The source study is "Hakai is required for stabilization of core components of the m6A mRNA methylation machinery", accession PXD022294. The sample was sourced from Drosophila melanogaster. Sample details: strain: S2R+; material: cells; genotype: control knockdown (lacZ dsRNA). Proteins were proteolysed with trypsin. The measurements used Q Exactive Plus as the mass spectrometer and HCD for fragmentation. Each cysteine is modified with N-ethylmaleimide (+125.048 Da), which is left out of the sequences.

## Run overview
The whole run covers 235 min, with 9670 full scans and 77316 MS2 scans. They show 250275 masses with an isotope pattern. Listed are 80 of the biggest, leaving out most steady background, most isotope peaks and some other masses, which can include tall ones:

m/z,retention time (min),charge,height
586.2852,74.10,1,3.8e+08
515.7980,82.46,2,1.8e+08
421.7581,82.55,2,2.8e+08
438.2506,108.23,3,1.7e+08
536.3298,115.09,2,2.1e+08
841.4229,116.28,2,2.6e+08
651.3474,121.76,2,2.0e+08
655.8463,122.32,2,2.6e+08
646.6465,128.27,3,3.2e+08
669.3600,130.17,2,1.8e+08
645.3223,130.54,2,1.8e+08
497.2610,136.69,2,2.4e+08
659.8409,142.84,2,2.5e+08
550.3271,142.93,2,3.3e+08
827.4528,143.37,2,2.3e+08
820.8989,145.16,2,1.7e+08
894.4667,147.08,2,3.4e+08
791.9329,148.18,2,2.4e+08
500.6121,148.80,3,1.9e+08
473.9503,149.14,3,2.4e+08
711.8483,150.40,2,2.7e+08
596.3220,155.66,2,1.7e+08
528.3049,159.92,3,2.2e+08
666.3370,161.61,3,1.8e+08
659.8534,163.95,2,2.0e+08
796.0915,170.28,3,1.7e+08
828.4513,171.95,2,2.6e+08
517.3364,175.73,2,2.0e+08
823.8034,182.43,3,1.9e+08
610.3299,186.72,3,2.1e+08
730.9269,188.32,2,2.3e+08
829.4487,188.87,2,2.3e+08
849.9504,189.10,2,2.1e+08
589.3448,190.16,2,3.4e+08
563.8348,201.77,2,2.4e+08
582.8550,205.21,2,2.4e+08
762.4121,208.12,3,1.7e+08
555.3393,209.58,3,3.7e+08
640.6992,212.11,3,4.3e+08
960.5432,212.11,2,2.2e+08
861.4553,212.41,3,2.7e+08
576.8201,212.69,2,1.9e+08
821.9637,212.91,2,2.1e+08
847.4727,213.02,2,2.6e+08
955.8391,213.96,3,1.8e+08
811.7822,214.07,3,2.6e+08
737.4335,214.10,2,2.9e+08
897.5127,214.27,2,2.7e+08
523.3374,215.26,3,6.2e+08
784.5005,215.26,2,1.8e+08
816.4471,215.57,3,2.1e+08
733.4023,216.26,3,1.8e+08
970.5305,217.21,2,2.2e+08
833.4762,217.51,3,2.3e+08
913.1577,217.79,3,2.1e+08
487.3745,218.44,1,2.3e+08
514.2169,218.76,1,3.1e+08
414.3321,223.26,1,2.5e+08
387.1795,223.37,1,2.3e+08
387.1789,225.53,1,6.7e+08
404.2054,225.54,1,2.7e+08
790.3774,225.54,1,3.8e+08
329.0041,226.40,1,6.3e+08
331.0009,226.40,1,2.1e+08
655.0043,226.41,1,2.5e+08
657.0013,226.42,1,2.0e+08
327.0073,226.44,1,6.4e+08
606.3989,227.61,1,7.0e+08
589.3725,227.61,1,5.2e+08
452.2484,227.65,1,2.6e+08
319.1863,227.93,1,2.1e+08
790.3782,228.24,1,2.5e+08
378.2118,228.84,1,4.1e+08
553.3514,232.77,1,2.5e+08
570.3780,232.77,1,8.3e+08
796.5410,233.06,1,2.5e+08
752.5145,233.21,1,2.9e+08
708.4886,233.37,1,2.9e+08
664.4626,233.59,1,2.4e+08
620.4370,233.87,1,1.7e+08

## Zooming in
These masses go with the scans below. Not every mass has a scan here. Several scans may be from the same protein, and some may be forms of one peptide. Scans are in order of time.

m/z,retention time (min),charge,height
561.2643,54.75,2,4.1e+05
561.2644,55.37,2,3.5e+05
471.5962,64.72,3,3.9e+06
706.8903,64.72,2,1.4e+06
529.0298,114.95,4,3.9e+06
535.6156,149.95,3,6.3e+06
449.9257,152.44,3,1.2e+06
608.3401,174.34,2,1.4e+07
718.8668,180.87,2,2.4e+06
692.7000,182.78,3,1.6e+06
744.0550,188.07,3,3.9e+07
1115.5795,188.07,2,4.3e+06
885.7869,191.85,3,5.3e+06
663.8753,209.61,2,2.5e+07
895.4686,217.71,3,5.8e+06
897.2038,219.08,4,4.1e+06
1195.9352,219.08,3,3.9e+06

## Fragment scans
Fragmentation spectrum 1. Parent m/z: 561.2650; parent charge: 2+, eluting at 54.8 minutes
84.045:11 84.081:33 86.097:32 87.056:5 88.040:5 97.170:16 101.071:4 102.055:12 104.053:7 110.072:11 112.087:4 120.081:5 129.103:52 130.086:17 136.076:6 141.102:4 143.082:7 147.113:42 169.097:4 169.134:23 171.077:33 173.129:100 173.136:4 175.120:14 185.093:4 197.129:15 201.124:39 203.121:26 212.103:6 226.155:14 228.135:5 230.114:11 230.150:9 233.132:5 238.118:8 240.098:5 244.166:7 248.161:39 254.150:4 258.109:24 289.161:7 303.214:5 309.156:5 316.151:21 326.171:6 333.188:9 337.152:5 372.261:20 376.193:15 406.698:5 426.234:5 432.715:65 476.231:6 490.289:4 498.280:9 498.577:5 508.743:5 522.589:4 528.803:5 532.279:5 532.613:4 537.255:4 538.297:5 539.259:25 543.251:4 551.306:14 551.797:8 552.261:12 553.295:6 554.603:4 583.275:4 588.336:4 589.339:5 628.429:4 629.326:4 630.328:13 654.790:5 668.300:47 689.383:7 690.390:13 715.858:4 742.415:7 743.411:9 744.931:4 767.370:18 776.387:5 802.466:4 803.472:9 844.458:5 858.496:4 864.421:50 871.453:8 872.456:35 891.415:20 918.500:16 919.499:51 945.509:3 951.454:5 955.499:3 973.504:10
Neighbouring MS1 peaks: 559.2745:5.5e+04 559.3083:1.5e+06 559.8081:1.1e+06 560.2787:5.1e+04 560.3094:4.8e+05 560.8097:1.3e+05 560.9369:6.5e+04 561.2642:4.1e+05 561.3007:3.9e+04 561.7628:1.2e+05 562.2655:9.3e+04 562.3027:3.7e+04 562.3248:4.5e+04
Explained peaks: 432.715: y8++, 864.421: y8, 668.300: y6, 171.077: b2, 539.259: y5, 258.109: b3, 767.370: y7, 376.193: y4, 175.120: y1, 552.261: precursor-H2O++, 102.055: imm. E, 230.114: a3, 84.045: imm. E-H2O, 143.082: a2, 289.161: y3, 326.171: int. PVE, 136.076: imm. Y, 476.231: y9++, 337.152: b4-H2O, 951.454: y9, 240.098: b3-H2O, 112.087: imm. R-NH3, 583.275: b6
Top candidate: (+26)-SGSPVEYSGGR, 75%

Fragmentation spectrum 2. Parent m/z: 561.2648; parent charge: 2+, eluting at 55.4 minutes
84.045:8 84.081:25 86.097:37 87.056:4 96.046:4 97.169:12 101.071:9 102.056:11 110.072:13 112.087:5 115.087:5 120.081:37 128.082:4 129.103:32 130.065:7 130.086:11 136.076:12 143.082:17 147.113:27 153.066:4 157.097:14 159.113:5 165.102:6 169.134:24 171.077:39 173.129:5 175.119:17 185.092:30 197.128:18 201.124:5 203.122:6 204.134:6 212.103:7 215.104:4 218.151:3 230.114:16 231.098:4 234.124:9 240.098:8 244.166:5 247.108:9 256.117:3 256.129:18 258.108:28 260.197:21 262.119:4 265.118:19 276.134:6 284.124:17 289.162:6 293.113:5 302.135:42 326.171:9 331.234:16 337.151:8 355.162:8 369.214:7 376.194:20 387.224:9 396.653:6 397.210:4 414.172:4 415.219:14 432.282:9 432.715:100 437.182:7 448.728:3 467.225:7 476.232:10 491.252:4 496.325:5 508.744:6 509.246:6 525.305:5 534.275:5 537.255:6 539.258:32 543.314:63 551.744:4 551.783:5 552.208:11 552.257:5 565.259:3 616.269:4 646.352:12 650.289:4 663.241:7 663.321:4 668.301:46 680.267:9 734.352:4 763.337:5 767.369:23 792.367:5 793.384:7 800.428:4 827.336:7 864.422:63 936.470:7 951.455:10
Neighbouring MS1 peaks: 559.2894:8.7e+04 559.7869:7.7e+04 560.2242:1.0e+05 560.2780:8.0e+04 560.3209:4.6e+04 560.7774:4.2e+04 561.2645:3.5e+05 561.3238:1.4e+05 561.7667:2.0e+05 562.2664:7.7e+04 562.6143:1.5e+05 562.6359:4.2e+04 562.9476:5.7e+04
Explained peaks: 432.715: y8++, 864.422: y8, 668.301: y6, 171.077: b2, 539.258: y5, 258.108: b3, 767.369: y7, 376.194: y4, 143.082: a2, 175.119: y1, 230.114: a3, 136.076: imm. Y, 102.056: imm. E, 476.232: y9++, 951.455: y9, 326.171: int. PVE, 84.045: imm. E-H2O, 240.098: b3-H2O, 355.162: b4, 337.151: b4-H2O, 467.225: y9-H2O++, 289.162: y3, 552.257: precursor-H2O++, 112.087: imm. R-NH3, 650.289: y6-H2O, 153.066: b2-H2O, 565.259: b6-H2O
Top candidate: (+26)-SGSPVEYSGGR, 80%

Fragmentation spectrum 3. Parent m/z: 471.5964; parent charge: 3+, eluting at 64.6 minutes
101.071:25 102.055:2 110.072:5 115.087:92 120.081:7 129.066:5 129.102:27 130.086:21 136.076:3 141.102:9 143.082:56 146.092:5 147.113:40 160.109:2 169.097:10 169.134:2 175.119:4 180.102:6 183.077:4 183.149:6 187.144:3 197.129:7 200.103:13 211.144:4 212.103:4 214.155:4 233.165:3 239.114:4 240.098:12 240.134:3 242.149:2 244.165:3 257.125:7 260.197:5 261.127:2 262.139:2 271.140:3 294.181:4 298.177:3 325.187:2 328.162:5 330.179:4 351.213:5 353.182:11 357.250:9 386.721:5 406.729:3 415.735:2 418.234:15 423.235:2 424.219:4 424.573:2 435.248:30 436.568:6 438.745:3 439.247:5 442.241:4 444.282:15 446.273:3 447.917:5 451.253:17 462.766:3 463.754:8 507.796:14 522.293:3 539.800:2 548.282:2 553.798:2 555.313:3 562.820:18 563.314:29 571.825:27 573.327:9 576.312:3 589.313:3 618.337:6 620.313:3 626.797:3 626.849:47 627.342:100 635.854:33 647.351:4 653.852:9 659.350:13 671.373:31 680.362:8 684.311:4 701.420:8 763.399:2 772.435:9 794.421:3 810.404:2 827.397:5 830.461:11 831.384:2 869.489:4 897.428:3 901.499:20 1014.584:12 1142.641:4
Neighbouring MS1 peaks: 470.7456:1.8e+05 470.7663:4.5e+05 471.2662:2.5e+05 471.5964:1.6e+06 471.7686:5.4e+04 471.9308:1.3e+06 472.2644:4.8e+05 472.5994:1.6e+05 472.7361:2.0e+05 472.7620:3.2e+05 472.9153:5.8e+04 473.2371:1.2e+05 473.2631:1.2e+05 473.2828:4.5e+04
Explained peaks: 627.342: y11-NH3++, 115.087: a2, 143.082: b2, 626.849: y11-H2O++, 147.113: y1, 635.854: y11++, 671.373: y12++, 563.314: y10-NH3++, 129.102: y1-H2O, 571.825: y10++, 101.071: imm. Q, 130.086: y1-NH3, 901.499: y8, 562.820: y10-H2O++, 451.253: y8++, 444.282: y4, 507.796: y9++, 200.103: int. AQ, 1014.584: y9, 830.461: y7, 357.250: y3, 573.327: y5, 701.420: y6, 257.125: int. QQ, 183.149: int. PI-CO, 351.213: y6++, 447.917: y12+++, 328.162: int. AQQ, 260.197: y2, 214.155: int. QL-CO, 1142.641: y10, 211.144: int. PI, 271.140: b3, 406.729: y7-H2O++, 555.313: y5-H2O, 298.177: int. SPI, 242.149: int. QL, 102.055: imm. E, 415.735: y7++
Top candidate: AAQQLAEKESPIK, 99%

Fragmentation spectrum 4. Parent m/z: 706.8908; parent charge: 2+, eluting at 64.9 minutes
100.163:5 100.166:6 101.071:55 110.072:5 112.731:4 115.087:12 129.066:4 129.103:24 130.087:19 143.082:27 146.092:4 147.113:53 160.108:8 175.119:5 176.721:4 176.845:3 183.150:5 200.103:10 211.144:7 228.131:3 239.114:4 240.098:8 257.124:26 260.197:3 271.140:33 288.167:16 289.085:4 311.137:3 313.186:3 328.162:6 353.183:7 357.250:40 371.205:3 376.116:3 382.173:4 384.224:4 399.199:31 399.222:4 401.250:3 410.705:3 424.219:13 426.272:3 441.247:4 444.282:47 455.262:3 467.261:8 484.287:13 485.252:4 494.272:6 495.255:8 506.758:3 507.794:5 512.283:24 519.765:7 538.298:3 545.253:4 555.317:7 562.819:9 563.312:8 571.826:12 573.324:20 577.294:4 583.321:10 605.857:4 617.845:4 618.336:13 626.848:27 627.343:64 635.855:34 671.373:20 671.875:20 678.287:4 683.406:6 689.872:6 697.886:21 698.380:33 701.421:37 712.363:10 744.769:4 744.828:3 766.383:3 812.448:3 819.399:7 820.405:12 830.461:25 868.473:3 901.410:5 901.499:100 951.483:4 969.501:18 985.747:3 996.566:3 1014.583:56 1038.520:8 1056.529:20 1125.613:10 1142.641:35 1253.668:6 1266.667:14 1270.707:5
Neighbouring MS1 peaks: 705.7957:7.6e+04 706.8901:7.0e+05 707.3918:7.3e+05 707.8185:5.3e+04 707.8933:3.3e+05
Same neutral mass as scan 3, at another charge and at about the same time. Recurring here: that scan's y7, y8, y9, y9++, y10, y10++, y11++ and y12++.
Explained peaks: 901.499: y8, 627.343: y11-NH3++, 1014.583: y9, 101.071: imm. Q, 147.113: y1, 444.282: y4, 357.250: y3, 701.421: y6, 1142.641: y10, 635.855: y11++, 698.380: precursor-NH3++, 271.140: b3, 399.199: b4, 626.848: y11-H2O++, 143.082: b2, 257.124: int. QQ, 830.461: y7, 129.103: y1-H2O, 512.283: b5, 697.886: precursor-H2O++, 573.324: y5, 671.875: y12++ M+1, 1056.529: b10, 671.373: y12++, 130.087: y1-NH3, 969.501: b9, 1266.667: b12, 484.287: a5, 115.087: a2, 571.826: y10++, 1125.613: y10-NH3, 200.103: int. AQ, 712.363: b7, 583.321: b6, 562.819: y10-H2O++, 563.312: y10-NH3++, 1038.520: b10-H2O, 495.255: b5-NH3, 555.317: y5-H2O, 519.765: b10-H2O++, 211.144: int. PI, 494.272: b5-H2O, 328.162: int. AQQ, 1253.668: y11-NH3, 683.406: y6-H2O, 507.794: y9++, 1270.707: y11, 183.150: int. PI-CO, 577.294: b11++, 441.247: int. AQQL, 382.173: b4-NH3, 951.483: b9-H2O, 485.252: b9++, 313.186: int. QLA, 996.566: y9-H2O, 426.272: y4-H2O, 812.448: y7-H2O, 260.197: y2, 371.205: a4
Top candidate: AAQQLAEKESPIK, 99%

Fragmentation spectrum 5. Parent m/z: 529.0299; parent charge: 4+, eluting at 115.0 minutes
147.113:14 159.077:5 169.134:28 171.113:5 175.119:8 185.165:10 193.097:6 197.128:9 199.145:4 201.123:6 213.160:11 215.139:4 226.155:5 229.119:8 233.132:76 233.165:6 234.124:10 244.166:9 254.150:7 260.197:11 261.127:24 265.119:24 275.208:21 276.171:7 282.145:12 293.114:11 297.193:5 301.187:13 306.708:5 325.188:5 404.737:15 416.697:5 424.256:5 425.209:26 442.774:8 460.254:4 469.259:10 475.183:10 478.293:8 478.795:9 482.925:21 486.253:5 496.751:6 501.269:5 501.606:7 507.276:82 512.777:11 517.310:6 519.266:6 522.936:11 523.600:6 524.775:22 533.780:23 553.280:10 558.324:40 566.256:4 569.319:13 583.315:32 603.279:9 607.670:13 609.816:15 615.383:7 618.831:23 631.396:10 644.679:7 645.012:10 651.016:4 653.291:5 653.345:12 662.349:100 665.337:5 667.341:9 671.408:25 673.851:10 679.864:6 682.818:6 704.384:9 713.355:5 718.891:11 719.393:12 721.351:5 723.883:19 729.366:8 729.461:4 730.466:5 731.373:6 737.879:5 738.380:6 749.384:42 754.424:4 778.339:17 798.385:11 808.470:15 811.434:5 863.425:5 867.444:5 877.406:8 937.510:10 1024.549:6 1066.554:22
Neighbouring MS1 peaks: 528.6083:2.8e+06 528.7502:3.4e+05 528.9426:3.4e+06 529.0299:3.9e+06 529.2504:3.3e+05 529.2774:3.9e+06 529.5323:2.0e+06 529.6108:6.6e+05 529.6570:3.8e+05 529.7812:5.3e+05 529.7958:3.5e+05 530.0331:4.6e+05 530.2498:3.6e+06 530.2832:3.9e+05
Explained peaks: 749.384: y6, 265.119: a2, 524.775: precursor-NH3++++, 275.208: y2, 778.339: b7, 609.816: b11-H2O++, 147.113: y1, 569.319: y9++, 607.670: y16+++, 293.114: b2, 512.777: y8++, 877.406: b8, 731.373: y6-H2O, 1024.549: y8, 811.434: y14++
Top candidate: YEAKDNGVVLFKPFDDKK, 99%
Likely also present: M(ox)LSAVEEHLGSLGPK [z=3] - 244.166: y2, 261.127: b2, 301.187: y3, 558.324: y6, 671.408: y7, 808.470: y8, 937.510: y9, 1066.554: y10

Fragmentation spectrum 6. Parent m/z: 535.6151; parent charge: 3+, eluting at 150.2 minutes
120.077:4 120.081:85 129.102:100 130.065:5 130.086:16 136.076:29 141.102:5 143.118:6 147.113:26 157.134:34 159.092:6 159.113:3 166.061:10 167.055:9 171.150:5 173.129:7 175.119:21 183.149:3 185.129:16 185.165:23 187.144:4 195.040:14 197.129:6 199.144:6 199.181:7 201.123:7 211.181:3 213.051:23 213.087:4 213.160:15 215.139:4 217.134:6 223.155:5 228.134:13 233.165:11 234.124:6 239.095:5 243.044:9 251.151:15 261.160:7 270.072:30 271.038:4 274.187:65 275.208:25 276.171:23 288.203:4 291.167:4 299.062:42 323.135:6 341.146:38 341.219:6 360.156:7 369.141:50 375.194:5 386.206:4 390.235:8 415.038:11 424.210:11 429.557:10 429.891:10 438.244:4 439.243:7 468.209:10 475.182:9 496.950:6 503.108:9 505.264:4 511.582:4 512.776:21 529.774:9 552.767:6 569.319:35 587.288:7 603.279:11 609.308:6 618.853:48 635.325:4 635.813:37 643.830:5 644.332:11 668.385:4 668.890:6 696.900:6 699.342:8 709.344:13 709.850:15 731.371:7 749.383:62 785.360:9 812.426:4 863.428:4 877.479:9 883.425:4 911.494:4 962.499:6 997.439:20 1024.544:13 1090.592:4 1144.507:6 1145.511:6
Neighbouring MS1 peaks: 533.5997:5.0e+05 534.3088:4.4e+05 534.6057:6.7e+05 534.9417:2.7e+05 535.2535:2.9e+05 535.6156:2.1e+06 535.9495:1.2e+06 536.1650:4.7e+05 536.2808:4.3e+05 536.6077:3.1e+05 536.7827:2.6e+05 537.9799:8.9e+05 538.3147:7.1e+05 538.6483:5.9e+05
Relative to scan 5, this peptide measures about 508.27 Da lighter. Recurring here: scan 5's y1, y2, y6, y8, y8++ and y9++. Moved by the same mass: that scan's b7 to 270.072 (b3 here), b8 to 369.141 (b4 here).
Explained peaks: 129.102: y1-H2O, 120.081: imm. F, 749.383: y6, 369.141: b4, 618.853: y10++, 341.146: a4, 569.319: y9++, 270.072: b3, 147.113: y1, 275.208: y2, 213.051: b2, 512.776: y8++, 130.086: y1-NH3, 195.040: b2-H2O, 1024.544: y8, 603.279: int. PFDDK, 468.209: b5, 475.182: int. PFDD, 877.479: y7, 390.235: y3, 731.371: y6-H2O, 439.243: y7++, 360.156: int. PFD, 696.900: y12++, 668.890: y11++ M+1, 375.194: y6++, 505.264: y4, 668.385: y11++
Top candidate: DN(-nh3)GVVLFKPFDDKK, 75%

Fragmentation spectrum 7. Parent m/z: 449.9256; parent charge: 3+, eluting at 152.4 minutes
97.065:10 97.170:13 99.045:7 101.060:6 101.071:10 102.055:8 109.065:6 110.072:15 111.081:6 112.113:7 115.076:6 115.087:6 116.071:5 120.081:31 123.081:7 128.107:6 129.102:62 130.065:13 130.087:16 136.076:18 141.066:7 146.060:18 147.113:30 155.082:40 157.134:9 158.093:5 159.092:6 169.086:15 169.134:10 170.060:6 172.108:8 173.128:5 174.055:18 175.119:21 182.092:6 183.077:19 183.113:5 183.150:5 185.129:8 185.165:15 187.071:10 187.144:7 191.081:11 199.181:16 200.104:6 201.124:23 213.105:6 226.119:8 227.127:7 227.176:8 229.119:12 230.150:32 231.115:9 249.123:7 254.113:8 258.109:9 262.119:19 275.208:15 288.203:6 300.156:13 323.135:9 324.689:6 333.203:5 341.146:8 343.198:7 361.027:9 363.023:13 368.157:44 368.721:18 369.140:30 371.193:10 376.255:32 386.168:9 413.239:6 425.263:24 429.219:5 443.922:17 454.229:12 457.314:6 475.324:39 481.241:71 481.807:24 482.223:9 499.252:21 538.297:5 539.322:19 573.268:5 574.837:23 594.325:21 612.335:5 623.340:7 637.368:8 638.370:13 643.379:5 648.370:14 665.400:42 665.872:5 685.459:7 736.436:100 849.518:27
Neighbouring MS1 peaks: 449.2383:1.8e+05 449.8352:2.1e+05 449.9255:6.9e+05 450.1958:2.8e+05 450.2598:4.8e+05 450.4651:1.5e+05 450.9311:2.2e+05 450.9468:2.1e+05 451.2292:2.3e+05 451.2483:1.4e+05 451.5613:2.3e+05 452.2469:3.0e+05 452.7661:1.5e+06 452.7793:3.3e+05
Explained peaks: 736.436: y6, 481.241: b5-H2O, 129.102: y1-H2O, 368.157: b4-H2O, 665.400: y5, 475.324: y4, 376.255: y3, 230.150: int. TK, 369.140: b4-NH3, 147.113: y1, 849.518: y7, 425.263: y7++, 481.807: y8++, 574.837: y10++, 201.124: int. VT, 594.325: b6-H2O, 499.252: b5, 183.077: b2-NH3, 539.322: y9++, 262.119: int. AW(kyn), 368.721: y6++, 443.922: precursor-H2O+++, 199.181: int. II-CO, 130.087: y1-NH3, 275.208: y2, 648.370: y5-NH3, 300.156: int. ADI, 229.119: int. DI, 187.071: int. AD, 101.071: a1, 371.193: int. AADI, 157.134: int. IA-CO, 482.223: b5-NH3, 386.168: b4, 258.109: int. AAD, 227.176: int. II, 185.129: int. IA, 172.108: a2, 254.113: b3-NH3, 159.092: imm. W, 413.239: int. ADII, 200.104: b2, 182.092: b2-H2O, 457.314: y4-H2O, 324.689: y5-NH3++, 612.335: b6, 333.203: y5++, 183.113: int. VT-H2O, 173.128: int. VT-CO
Top candidate: QAADIIAW(kyn)VTKK, 90%

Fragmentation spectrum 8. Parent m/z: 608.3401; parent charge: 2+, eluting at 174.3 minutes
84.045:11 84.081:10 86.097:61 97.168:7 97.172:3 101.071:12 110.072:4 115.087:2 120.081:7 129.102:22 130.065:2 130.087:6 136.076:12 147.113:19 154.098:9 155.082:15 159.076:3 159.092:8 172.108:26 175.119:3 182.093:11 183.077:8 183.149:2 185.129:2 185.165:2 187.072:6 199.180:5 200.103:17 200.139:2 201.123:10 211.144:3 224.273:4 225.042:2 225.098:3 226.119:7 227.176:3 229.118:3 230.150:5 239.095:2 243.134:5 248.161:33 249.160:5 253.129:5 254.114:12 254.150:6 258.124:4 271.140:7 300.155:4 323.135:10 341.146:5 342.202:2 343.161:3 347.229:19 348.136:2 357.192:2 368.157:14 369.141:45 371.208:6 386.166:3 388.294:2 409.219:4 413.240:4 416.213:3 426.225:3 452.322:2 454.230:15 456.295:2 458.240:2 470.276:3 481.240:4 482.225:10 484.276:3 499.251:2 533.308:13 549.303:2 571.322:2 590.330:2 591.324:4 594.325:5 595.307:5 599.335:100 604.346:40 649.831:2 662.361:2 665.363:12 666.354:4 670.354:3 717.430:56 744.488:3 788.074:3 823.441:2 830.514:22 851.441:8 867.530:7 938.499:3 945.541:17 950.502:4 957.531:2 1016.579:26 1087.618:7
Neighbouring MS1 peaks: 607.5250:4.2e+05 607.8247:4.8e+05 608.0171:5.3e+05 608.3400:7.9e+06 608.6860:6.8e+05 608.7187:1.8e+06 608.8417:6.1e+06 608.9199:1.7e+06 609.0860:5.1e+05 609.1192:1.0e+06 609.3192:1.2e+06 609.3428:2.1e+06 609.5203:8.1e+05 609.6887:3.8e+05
Relative to scan 7, this peptide measures about 132.09 Da lighter. Recurring here: scan 7's b2, b4, b5 and y1. Shifted by that mass: that scan's y5 to 533.308 (y4 here), y6 to 604.346 (y5 here), y7 to 717.430 (y6 here).
Explained peaks: 599.335: precursor-H2O++, 86.097: imm. L/I, 717.430: y6, 369.141: b4-NH3, 604.346: y5, 248.161: y2, 1016.579: y9, 172.108: a2, 129.102: y1-H2O, 830.514: y7, 147.113: y1, 347.229: y3, 945.541: y8, 200.103: b2, 368.157: b4-H2O, 533.308: y4, 665.363: b7-H2O, 101.071: a1, 254.114: b3-NH3, 182.093: b2-H2O, 84.045: imm. Q-NH3, 482.225: b5-NH3, 84.081: imm. K-NH3, 201.123: int. VT, 159.092: imm. W, 183.077: b2-NH3, 851.441: b8-H2O, 271.140: b3, 1087.618: y10, 130.087: y1-NH3, 187.072: int. AD, 371.208: int. IAW, 199.180: int. II-CO, 594.325: b6-H2O, 230.150: y2-H2O, 595.307: b6-NH3, 253.129: b3-H2O, 481.240: b5-H2O, 950.502: b9-H2O, 300.155: int. ADI, 258.124: int. AW, 413.240: int. ADII, 470.276: int. IAWV, 227.176: int. II, 159.076: int. AD-CO, 386.166: b4, 229.118: int. DI, 499.251: b5, 185.129: int. IA, 342.202: int. DII, 458.240: int. AWVT, 357.192: int. AWV
Top candidate: QAADIIAWVTK, 99%

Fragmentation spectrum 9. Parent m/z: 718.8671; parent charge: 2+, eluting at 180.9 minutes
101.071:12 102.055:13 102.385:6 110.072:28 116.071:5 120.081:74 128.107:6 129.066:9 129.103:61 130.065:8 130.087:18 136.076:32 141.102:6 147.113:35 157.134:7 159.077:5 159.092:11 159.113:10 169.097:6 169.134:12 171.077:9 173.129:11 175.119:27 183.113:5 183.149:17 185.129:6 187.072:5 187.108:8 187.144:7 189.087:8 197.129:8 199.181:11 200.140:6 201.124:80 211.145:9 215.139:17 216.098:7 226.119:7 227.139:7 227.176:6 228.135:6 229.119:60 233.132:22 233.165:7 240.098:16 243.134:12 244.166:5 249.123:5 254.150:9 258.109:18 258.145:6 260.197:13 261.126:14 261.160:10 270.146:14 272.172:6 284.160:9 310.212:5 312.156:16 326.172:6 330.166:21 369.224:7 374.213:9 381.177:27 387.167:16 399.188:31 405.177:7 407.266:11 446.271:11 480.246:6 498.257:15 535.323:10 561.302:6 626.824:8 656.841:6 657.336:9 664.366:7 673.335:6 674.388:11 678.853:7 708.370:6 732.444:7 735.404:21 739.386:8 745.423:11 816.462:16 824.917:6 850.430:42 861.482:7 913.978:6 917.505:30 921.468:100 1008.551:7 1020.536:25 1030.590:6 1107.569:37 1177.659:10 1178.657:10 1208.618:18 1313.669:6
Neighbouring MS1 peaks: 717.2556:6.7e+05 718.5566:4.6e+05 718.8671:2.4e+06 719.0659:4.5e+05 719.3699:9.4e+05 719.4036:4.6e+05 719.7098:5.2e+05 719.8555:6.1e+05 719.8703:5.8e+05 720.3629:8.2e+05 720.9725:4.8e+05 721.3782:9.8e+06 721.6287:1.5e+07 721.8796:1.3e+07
Explained peaks: 921.468: y8, 201.124: a2, 120.081: imm. F, 129.103: y1-H2O, 229.119: b2, 850.430: y7, 1107.569: y10, 147.113: y1, 399.188: b4-H2O, 1020.536: y9, 735.404: y6, 330.166: b3, 258.109: int. EQ, 1208.618: y11, 130.087: y1-NH3, 215.139: int. LT, 312.156: b3-H2O, 387.167: int. EQF-H2O, 240.098: int. EQ-H2O, 498.257: b5-H2O, 102.055: imm. E, 260.197: y2, 101.071: imm. Q, 407.266: y3, 535.323: y4, 159.113: int. SV-CO, 261.160: int. FL, 171.077: int. TS-H2O, 197.129: int. LT-H2O, 187.108: int. SV, 189.087: int. TS, 664.366: y5, 405.177: int. EQF, 233.165: int. FL-CO, 187.144: int. LT-CO, 169.097: int. SV-H2O, 258.145: int. SVA, 159.077: int. AD-CO, 187.072: int. AD
Top candidate: DLTSVADAEQFLK, 99%

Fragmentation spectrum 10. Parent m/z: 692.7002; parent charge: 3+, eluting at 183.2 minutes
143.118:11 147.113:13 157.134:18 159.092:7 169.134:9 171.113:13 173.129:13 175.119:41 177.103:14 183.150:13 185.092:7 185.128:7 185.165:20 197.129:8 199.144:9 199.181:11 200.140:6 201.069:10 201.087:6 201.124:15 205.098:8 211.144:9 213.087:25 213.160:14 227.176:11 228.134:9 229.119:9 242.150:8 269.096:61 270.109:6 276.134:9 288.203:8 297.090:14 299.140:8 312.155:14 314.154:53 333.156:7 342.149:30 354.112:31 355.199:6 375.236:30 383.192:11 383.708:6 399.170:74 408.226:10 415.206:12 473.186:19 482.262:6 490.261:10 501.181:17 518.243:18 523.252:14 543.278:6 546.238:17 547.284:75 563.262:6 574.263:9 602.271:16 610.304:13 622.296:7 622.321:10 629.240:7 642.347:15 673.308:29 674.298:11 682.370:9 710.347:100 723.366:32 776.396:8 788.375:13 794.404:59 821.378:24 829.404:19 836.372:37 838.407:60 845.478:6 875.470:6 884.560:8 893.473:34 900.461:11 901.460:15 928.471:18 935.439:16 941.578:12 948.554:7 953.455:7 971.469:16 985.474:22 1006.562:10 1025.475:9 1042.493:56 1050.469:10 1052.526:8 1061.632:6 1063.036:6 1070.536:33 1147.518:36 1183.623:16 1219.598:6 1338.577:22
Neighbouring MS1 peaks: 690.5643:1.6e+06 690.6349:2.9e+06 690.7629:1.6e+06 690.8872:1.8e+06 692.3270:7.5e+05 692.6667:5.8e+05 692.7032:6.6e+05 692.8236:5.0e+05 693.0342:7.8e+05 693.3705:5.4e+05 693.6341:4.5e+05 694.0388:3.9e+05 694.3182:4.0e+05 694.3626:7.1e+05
Explained peaks: 794.404: y7, 893.473: y8, 1070.536: b10, 723.366: y6, 971.469: b9, 1183.623: b11, 523.252: y4, 147.113: y1, 1006.562: y9, 408.226: y3, 622.321: y5, 776.396: y7-H2O, 1052.526: b10-H2O, 953.455: b9-H2O, 201.087: b2, 875.470: y8-H2O
Top candidate: EAEVKVEEGVLVATVDNFK, 99%

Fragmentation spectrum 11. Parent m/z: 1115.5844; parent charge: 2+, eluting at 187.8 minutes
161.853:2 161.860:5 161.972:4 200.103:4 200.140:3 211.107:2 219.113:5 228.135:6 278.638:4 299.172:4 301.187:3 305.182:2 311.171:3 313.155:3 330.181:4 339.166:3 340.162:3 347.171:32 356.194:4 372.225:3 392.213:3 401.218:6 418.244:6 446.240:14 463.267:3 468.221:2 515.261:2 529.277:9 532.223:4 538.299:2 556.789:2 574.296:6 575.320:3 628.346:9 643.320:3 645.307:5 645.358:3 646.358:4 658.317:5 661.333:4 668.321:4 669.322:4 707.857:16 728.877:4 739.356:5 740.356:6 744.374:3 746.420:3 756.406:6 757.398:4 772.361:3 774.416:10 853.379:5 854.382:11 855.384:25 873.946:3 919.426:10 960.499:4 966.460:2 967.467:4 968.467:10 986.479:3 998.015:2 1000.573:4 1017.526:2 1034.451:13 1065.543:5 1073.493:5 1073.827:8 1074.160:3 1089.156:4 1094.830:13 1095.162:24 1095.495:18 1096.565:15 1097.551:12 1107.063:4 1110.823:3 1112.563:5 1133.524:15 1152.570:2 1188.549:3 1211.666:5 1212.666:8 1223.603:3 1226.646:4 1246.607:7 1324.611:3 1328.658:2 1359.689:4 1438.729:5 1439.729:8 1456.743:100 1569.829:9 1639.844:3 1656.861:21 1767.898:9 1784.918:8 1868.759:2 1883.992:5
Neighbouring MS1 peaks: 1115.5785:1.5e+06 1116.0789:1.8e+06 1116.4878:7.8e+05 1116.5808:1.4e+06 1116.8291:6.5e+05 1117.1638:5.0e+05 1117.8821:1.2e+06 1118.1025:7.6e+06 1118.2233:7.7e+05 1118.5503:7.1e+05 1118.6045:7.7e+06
Explained peaks: 1456.743: y13, 347.171: b3, 1656.861: y15, 1133.524: y10, 446.240: b4, 1034.451: y9, 774.416: b7, 919.426: y8, 1767.898: y16-NH3, 1569.829: y14, 1439.729: y13-NH3, 1784.918: y16, 1246.607: y11, 756.406: b7-H2O, 228.135: int. QV, 574.296: b5, 418.244: a4, 1438.729: y13-H2O, 658.317: y6, 219.113: b2, 1883.992: y17, 356.194: int. QVQ, 1107.063: precursor-NH3++, 661.333: b6, 200.103: int. AQ, 299.172: int. AQV, 1359.689: y12, 728.877: y13++, 643.320: b6-H2O, 200.140: int. QV-CO, 1639.844: y15-NH3, 772.361: y7, 392.213: y4, 746.420: a7, 998.015: y18-NH3++, 305.182: y3
Top candidate: FAQVQSLPLIVDFNHESASK, 90%

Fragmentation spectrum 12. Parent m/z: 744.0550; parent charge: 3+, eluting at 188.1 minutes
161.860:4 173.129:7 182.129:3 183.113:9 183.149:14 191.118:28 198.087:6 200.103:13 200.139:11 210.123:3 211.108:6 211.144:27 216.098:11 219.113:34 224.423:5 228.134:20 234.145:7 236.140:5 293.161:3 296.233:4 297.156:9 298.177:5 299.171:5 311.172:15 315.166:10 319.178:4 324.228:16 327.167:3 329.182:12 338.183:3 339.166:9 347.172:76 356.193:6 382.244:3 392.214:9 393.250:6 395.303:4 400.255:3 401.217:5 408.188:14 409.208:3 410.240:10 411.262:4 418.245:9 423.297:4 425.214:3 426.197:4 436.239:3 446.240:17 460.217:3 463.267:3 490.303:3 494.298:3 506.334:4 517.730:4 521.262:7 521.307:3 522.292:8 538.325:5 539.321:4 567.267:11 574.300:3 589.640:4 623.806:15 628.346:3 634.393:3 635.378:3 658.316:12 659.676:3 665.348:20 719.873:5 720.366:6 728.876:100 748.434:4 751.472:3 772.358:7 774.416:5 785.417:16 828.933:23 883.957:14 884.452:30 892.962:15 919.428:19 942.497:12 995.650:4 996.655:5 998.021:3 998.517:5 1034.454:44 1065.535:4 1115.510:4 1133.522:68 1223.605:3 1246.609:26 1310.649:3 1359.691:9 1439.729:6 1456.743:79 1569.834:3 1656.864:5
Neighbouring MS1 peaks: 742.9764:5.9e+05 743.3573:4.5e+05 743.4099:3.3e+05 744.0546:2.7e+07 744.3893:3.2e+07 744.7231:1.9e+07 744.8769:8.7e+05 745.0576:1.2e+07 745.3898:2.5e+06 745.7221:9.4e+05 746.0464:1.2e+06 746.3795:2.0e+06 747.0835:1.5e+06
The same neutral mass as scan 11, in a different charge state and at about the same time. Shared peaks include that scan's y9, y10, y11, y12, y13, y13++, y14 and y15.
Explained peaks: 728.876: y13++, 1456.743: y13, 347.172: b3, 1133.522: y10, 1034.454: y9, 219.113: b2, 884.452: y16-NH3++, 191.118: a2, 211.144: int. LP, 1246.609: y11, 828.933: y15++, 228.134: int. QV, 919.428: y8, 446.240: b4, 324.228: int. LPL, 785.417: y14++, 623.806: y11++, 892.962: y16++, 311.172: int. QSL-H2O, 883.957: y16-H2O++, 183.149: int. LP-CO, 200.103: int. AQ, 329.182: int. QSL, 658.316: y6, 942.497: y17++, 200.139: int. QV-CO, 567.267: y10++, 216.098: int. QS, 315.166: int. VQS, 392.214: y4, 418.245: a4, 1359.691: y12, 297.156: int. VQS-H2O, 772.358: y7, 234.145: y2, 521.262: y5, 720.366: y13-NH3++, 356.193: int. QVQ, 198.087: int. QS-H2O, 1439.729: y13-NH3, 1656.864: y15, 774.416: b7, 298.177: int. SLP, 998.517: y18-NH3++ M+1, 719.873: y13-H2O++, 538.325: int. PLIVD, 299.171: int. AQV, 319.178: a3, 423.297: int. PLIV, 411.262: int. SLPL, 1115.510: y10-H2O, 517.730: y9++, 574.300: b5, 460.217: y8++, 998.021: y18-NH3++, 1569.834: y14
Top candidate: FAQVQSLPLIVDFNHESASK, 99%

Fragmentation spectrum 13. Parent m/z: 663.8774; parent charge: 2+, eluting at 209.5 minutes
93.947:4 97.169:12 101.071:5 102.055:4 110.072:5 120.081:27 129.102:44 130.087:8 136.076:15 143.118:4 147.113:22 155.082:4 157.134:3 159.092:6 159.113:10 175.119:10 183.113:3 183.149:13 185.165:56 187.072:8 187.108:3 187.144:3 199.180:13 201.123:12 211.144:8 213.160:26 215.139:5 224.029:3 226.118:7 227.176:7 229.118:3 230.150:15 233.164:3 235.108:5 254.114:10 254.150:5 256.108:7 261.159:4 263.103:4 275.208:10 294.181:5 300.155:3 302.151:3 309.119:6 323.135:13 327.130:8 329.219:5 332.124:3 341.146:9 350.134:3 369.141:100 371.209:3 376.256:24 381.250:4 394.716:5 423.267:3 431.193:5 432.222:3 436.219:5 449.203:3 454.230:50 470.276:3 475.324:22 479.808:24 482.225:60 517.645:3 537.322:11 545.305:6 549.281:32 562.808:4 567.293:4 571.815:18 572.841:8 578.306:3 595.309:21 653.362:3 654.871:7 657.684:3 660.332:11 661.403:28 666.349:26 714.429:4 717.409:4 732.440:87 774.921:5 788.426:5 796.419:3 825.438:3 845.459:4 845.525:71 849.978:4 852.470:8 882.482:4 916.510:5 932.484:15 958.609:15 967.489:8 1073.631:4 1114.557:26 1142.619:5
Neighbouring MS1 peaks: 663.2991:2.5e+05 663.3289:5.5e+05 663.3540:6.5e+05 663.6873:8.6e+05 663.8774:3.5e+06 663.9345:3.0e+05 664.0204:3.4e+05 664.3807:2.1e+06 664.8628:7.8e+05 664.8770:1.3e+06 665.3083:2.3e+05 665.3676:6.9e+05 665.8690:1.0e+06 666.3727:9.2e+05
Compared with scan 7, the neutral mass is about 21.01 Da lighter. The peaks in common include scan 7's y1, y2, y3 and y4.
Explained peaks: 369.141: b4, 732.440: y6, 845.525: y7, 482.225: b5, 454.230: a5, 129.102: y1-H2O, 661.403: y5, 666.349: b7, 376.256: y3, 479.808: y8++, 475.324: y4, 147.113: y1, 595.309: b6, 230.150: int. TK, 958.609: y8, 199.180: int. II-CO, 201.123: int. VT, 537.322: y9++, 254.114: b3, 275.208: y2, 341.146: a4, 187.072: int. AD, 130.087: y1-NH3, 572.841: y10++, 227.176: int. II, 654.871: precursor-H2O++, 226.118: a3, 159.092: imm. W, 101.071: imm. Q, 329.219: int. VTK, 1073.631: y9, 714.429: y6-H2O, 155.082: a2, 371.209: int. IAW, 300.155: int. ADI, 229.118: int. DI, 470.276: int. IAWV, 183.113: int. VT-H2O, 423.267: y7++
Top candidate: (pyro)-QAADIIAWVTKK, 99%

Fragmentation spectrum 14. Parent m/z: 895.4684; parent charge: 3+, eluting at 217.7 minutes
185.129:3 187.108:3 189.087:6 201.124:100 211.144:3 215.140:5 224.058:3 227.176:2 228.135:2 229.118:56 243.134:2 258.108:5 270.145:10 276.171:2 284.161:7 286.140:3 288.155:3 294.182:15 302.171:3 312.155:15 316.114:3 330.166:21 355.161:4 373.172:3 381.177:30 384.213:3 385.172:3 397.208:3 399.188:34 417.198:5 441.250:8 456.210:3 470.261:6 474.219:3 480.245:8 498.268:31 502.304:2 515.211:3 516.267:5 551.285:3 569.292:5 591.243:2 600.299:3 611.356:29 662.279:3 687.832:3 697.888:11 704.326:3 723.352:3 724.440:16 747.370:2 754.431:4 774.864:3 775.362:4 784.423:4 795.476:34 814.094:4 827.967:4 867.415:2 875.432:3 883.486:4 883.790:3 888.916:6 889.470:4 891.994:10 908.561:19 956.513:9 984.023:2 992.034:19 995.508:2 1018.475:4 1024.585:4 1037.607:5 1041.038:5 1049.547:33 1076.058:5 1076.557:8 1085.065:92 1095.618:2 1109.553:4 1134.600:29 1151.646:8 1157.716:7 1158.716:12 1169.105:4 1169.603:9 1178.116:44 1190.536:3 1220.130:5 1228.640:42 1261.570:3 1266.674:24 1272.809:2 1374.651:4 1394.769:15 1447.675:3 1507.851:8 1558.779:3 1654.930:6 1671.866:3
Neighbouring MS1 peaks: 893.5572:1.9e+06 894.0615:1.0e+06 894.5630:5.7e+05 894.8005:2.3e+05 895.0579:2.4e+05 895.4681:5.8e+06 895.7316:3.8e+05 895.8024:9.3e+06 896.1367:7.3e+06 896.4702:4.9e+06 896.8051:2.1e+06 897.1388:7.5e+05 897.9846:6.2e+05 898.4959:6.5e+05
Relative to scan 9, this peptide measures about 1247.66 Da heavier. The peaks in common include scan 9's b2 and b3. Moved by the same mass: scan 9's y1 to 1394.769 (y12 here), y2 to 1507.851 (y13 here), y3 to 1654.930 (y14 here).
Explained peaks: 201.124: a2, 1085.065: y19++, 229.118: b2, 1178.116: y21++, 1228.640: y22++, 795.476: y7, 399.188: b4-H2O, 1049.547: y18++, 498.268: y4, 611.356: y5, 1134.600: y20++, 1266.674: y11, 330.166: b3, 992.034: y17++, 908.561: y8, 724.440: y6, 1394.769: y12, 294.182: y2, 312.155: b3-H2O, 697.888: y12++, 891.994: y15++, 270.145: int. TSV-H2O, 956.513: y16++, 1169.603: y21-NH3++, 1076.557: y19-NH3++, 441.250: y3, 1507.851: y13, 1151.646: y10, 1654.930: y14, 189.087: int. TS, 888.916: b16++, 1037.607: y9, 1041.038: y18-NH3++, 417.198: b4, 1220.130: y22-NH3++, 1076.058: y19-H2O++, 215.140: int. LT, 569.292: b6-H2O, 516.267: b5, 258.108: int. EQ, 1169.105: y21-H2O++, 889.470: precursor-H2O+++, 883.486: y15-NH3++, 827.967: y14++, 754.431: y13++, 288.155: int. TSV, 373.172: int. SVAD, 302.171: a3, 187.108: int. SV, 316.114: int. DAE, 286.140: int. VAD, 185.129: int. IA, 243.134: int. EI, 227.176: int. II, 276.171: y2-H2O
Top candidate: DLTSVADAEQFLKDNEIAIIGFFK, 99%

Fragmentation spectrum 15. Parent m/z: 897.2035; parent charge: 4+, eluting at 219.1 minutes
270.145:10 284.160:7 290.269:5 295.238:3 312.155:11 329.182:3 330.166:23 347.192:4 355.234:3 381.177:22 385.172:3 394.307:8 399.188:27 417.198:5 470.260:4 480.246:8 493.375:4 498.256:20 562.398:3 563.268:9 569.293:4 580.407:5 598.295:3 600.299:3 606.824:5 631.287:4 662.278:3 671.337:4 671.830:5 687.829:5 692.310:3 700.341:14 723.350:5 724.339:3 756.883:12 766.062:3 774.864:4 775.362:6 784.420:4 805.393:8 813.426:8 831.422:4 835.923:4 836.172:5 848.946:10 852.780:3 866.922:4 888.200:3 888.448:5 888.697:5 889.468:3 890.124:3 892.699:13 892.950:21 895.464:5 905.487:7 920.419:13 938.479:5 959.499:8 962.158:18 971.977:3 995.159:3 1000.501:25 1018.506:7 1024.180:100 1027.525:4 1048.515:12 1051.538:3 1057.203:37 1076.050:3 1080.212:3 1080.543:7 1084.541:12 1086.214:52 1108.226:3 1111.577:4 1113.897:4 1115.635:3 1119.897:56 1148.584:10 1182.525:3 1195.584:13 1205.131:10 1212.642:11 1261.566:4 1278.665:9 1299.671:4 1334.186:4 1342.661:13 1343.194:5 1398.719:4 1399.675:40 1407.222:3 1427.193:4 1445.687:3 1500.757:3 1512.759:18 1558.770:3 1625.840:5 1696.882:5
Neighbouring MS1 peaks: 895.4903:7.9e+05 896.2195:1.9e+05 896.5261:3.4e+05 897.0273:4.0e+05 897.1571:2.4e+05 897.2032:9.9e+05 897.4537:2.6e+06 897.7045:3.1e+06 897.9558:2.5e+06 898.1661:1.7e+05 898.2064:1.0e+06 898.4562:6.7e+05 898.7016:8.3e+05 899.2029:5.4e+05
Against scan 14, this peptide measures about 901.40 Da heavier. The peaks in common include that scan's b3 and b4. Shifted by that mass: that scan's y2 to 1195.584 (y10 here), y3 to 1342.661 (y11 here), y4 to 1399.675 (y12 here), y5 to 1512.759 (y13 here), y6 to 1625.840 (y14 here).
Explained peaks: 1024.180: y27+++, 1119.897: y30+++, 1086.214: y29+++, 1399.675: y12, 1057.203: y28+++, 399.188: b4-H2O, 1000.501: y26+++, 330.166: b3, 892.950: precursor-NH3++++, 498.256: b5-H2O, 1512.759: y13, 962.158: y25+++, 700.341: y12++, 920.419: y8, 1195.584: y10, 892.699: precursor-H2O++++, 1342.661: y11, 756.883: y13++, 1084.541: y19++, 1048.515: y9, 312.155: b3-H2O, 1148.584: y20++, 848.946: y15++, 1205.131: y21++, 1278.665: y22++, 563.268: y5, 813.426: y14++, 805.393: y7, 1080.543: b29+++, 1018.506: y18-NH3++, 905.487: y16++, 671.830: y11++, 1696.882: y15, 1625.840: y14, 895.464: y23+++, 417.198: b4, 938.479: y24+++, 347.192: y3, 569.293: b6-H2O, 1334.186: y23-NH3++, 329.182: y3-H2O, 692.310: y6, 852.780: y22+++, 1407.222: y24++, 766.062: y20+++, 355.234: int. AIIG, 889.468: b24+++, 598.295: y10++, 971.977: b18-H2O++
Top candidate: DLTSVADAEQFLKDNEIAIIGFFKDLESEEAK, 99%

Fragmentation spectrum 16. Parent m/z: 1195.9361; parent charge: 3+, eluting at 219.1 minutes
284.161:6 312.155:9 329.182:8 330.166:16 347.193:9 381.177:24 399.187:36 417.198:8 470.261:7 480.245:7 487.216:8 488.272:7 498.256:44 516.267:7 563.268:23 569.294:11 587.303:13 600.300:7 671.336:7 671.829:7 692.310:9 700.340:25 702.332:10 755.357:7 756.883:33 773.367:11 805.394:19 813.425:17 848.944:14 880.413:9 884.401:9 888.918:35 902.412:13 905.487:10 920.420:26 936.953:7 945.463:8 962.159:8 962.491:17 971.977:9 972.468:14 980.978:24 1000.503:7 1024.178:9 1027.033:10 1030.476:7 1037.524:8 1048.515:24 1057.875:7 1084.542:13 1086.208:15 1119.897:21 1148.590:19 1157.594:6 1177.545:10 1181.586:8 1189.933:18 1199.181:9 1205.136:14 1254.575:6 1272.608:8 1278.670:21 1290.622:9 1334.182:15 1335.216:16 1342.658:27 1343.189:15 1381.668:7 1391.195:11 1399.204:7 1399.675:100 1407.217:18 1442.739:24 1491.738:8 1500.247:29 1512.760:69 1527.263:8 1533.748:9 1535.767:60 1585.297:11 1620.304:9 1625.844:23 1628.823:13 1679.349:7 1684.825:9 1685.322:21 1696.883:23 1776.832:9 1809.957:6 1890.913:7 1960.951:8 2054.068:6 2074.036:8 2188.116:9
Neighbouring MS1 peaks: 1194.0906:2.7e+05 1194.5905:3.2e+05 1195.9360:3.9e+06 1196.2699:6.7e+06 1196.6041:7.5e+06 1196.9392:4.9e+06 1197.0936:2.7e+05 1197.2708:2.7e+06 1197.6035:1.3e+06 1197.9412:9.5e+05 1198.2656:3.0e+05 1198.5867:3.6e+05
The same neutral mass as scan 15, at another charge and at about the same time. Shared peaks include scan 15's y16++, y19++, y20++, y21++, y22++, y24++, y29+++ and y30+++.
Explained peaks: 1399.675: y12, 1512.760: y13, 1535.767: y27++, 498.256: b5-H2O, 399.187: b4-H2O, 888.918: b16++, 756.883: y13++, 1500.247: y26++, 1342.658: y11, 920.420: y8, 700.340: y12++, 980.978: b18++, 1442.739: y25++, 1048.515: y9, 563.268: y5, 1696.883: y15, 1625.844: y14, 1685.322: b30++ M+1, 1119.897: y30+++, 1278.670: y22++, 805.394: y7, 1148.590: y20++, 1189.933: precursor-H2O+++, 1407.217: y24++, 813.425: y14++, 330.166: b3, 1334.182: y23-NH3++, 1086.208: y29+++, 972.468: b18-NH3++, 848.944: y15++, 1205.136: y21++, 902.412: b9, 1628.823: y29++, 587.303: b6, 1084.542: y19++, 569.294: b6-H2O, 773.367: b8, 1391.195: b25++, 1585.297: y28++, 905.487: y16++, 1027.033: y18++, 1177.545: b11, 702.332: b7, 1684.825: b30++, 1776.832: b16, 347.193: y3, 1290.622: b12, 971.977: b18-H2O++, 884.401: b9-H2O, 312.155: b3-H2O, 880.413: b16-NH3++, 1620.304: b29++, 692.310: y6, 1533.748: b14, 417.198: b4, 1527.263: y27-NH3++, 945.463: b17++, 1960.951: b18, 2074.036: b19, 1272.608: b12-H2O, 1037.524: b19++, 329.182: y3-H2O, 487.216: int. KDNE, 1491.738: y26-NH3++, 671.829: y11++, 936.953: b17-NH3++, 1381.668: y12-H2O, 1679.349: y30++, 755.357: b8-H2O, 1030.476: b10, 516.267: b5, 488.272: a5, 1809.957: y16, 1157.594: y31+++
Top candidate: DLTSVADAEQFLKDNEIAIIGFFKDLESEEAK, 99%

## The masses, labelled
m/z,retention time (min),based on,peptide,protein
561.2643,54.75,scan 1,(+26)-SGSPVEYSGGR (uncertain),"Pdi, if the peptide is right"
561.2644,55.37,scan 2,(+26)-SGSPVEYSGGR (uncertain),"Pdi, if the peptide is right"
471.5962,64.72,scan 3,AAQQLAEKESPIK,Pdi
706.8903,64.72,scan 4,AAQQLAEKESPIK,Pdi
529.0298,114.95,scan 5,YEAKDNGVVLFKPFDDKK,Pdi
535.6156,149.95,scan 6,DN(-nh3)GVVLFKPFDDKK (uncertain),"Pdi, if the peptide is right"
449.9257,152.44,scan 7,QAADIIAW(kyn)VTKK,Pdi
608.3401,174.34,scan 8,QAADIIAWVTK,Pdi
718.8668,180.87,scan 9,DLTSVADAEQFLK,Pdi
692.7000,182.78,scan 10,EAEVKVEEGVLVATVDNFK,Pdi
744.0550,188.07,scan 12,FAQVQSLPLIVDFNHESASK,Pdi
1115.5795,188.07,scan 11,FAQVQSLPLIVDFNHESASK,Pdi
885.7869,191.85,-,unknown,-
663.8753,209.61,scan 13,(pyro)-QAADIIAWVTKK,Pdi
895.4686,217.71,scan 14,DLTSVADAEQFLKDNEIAIIGFFK,Pdi
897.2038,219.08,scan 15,DLTSVADAEQFLKDNEIAIIGFFKDLESEEAK,Pdi
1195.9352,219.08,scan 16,DLTSVADAEQFLKDNEIAIIGFFKDLESEEAK,Pdi

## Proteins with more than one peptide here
- Scans 3, 4, 5, 7, 8, 9, 10, 11, 12, 13, 14, 15 and 16: 9 peptides of Protein disulfide-isomerase (Pdi, P54399). These scans cover residues 20-38, 69-81, 121-132, 139-170, 196-213 and 228-247 of its 496 residues. Scans 1, 2 and 6 may belong here too.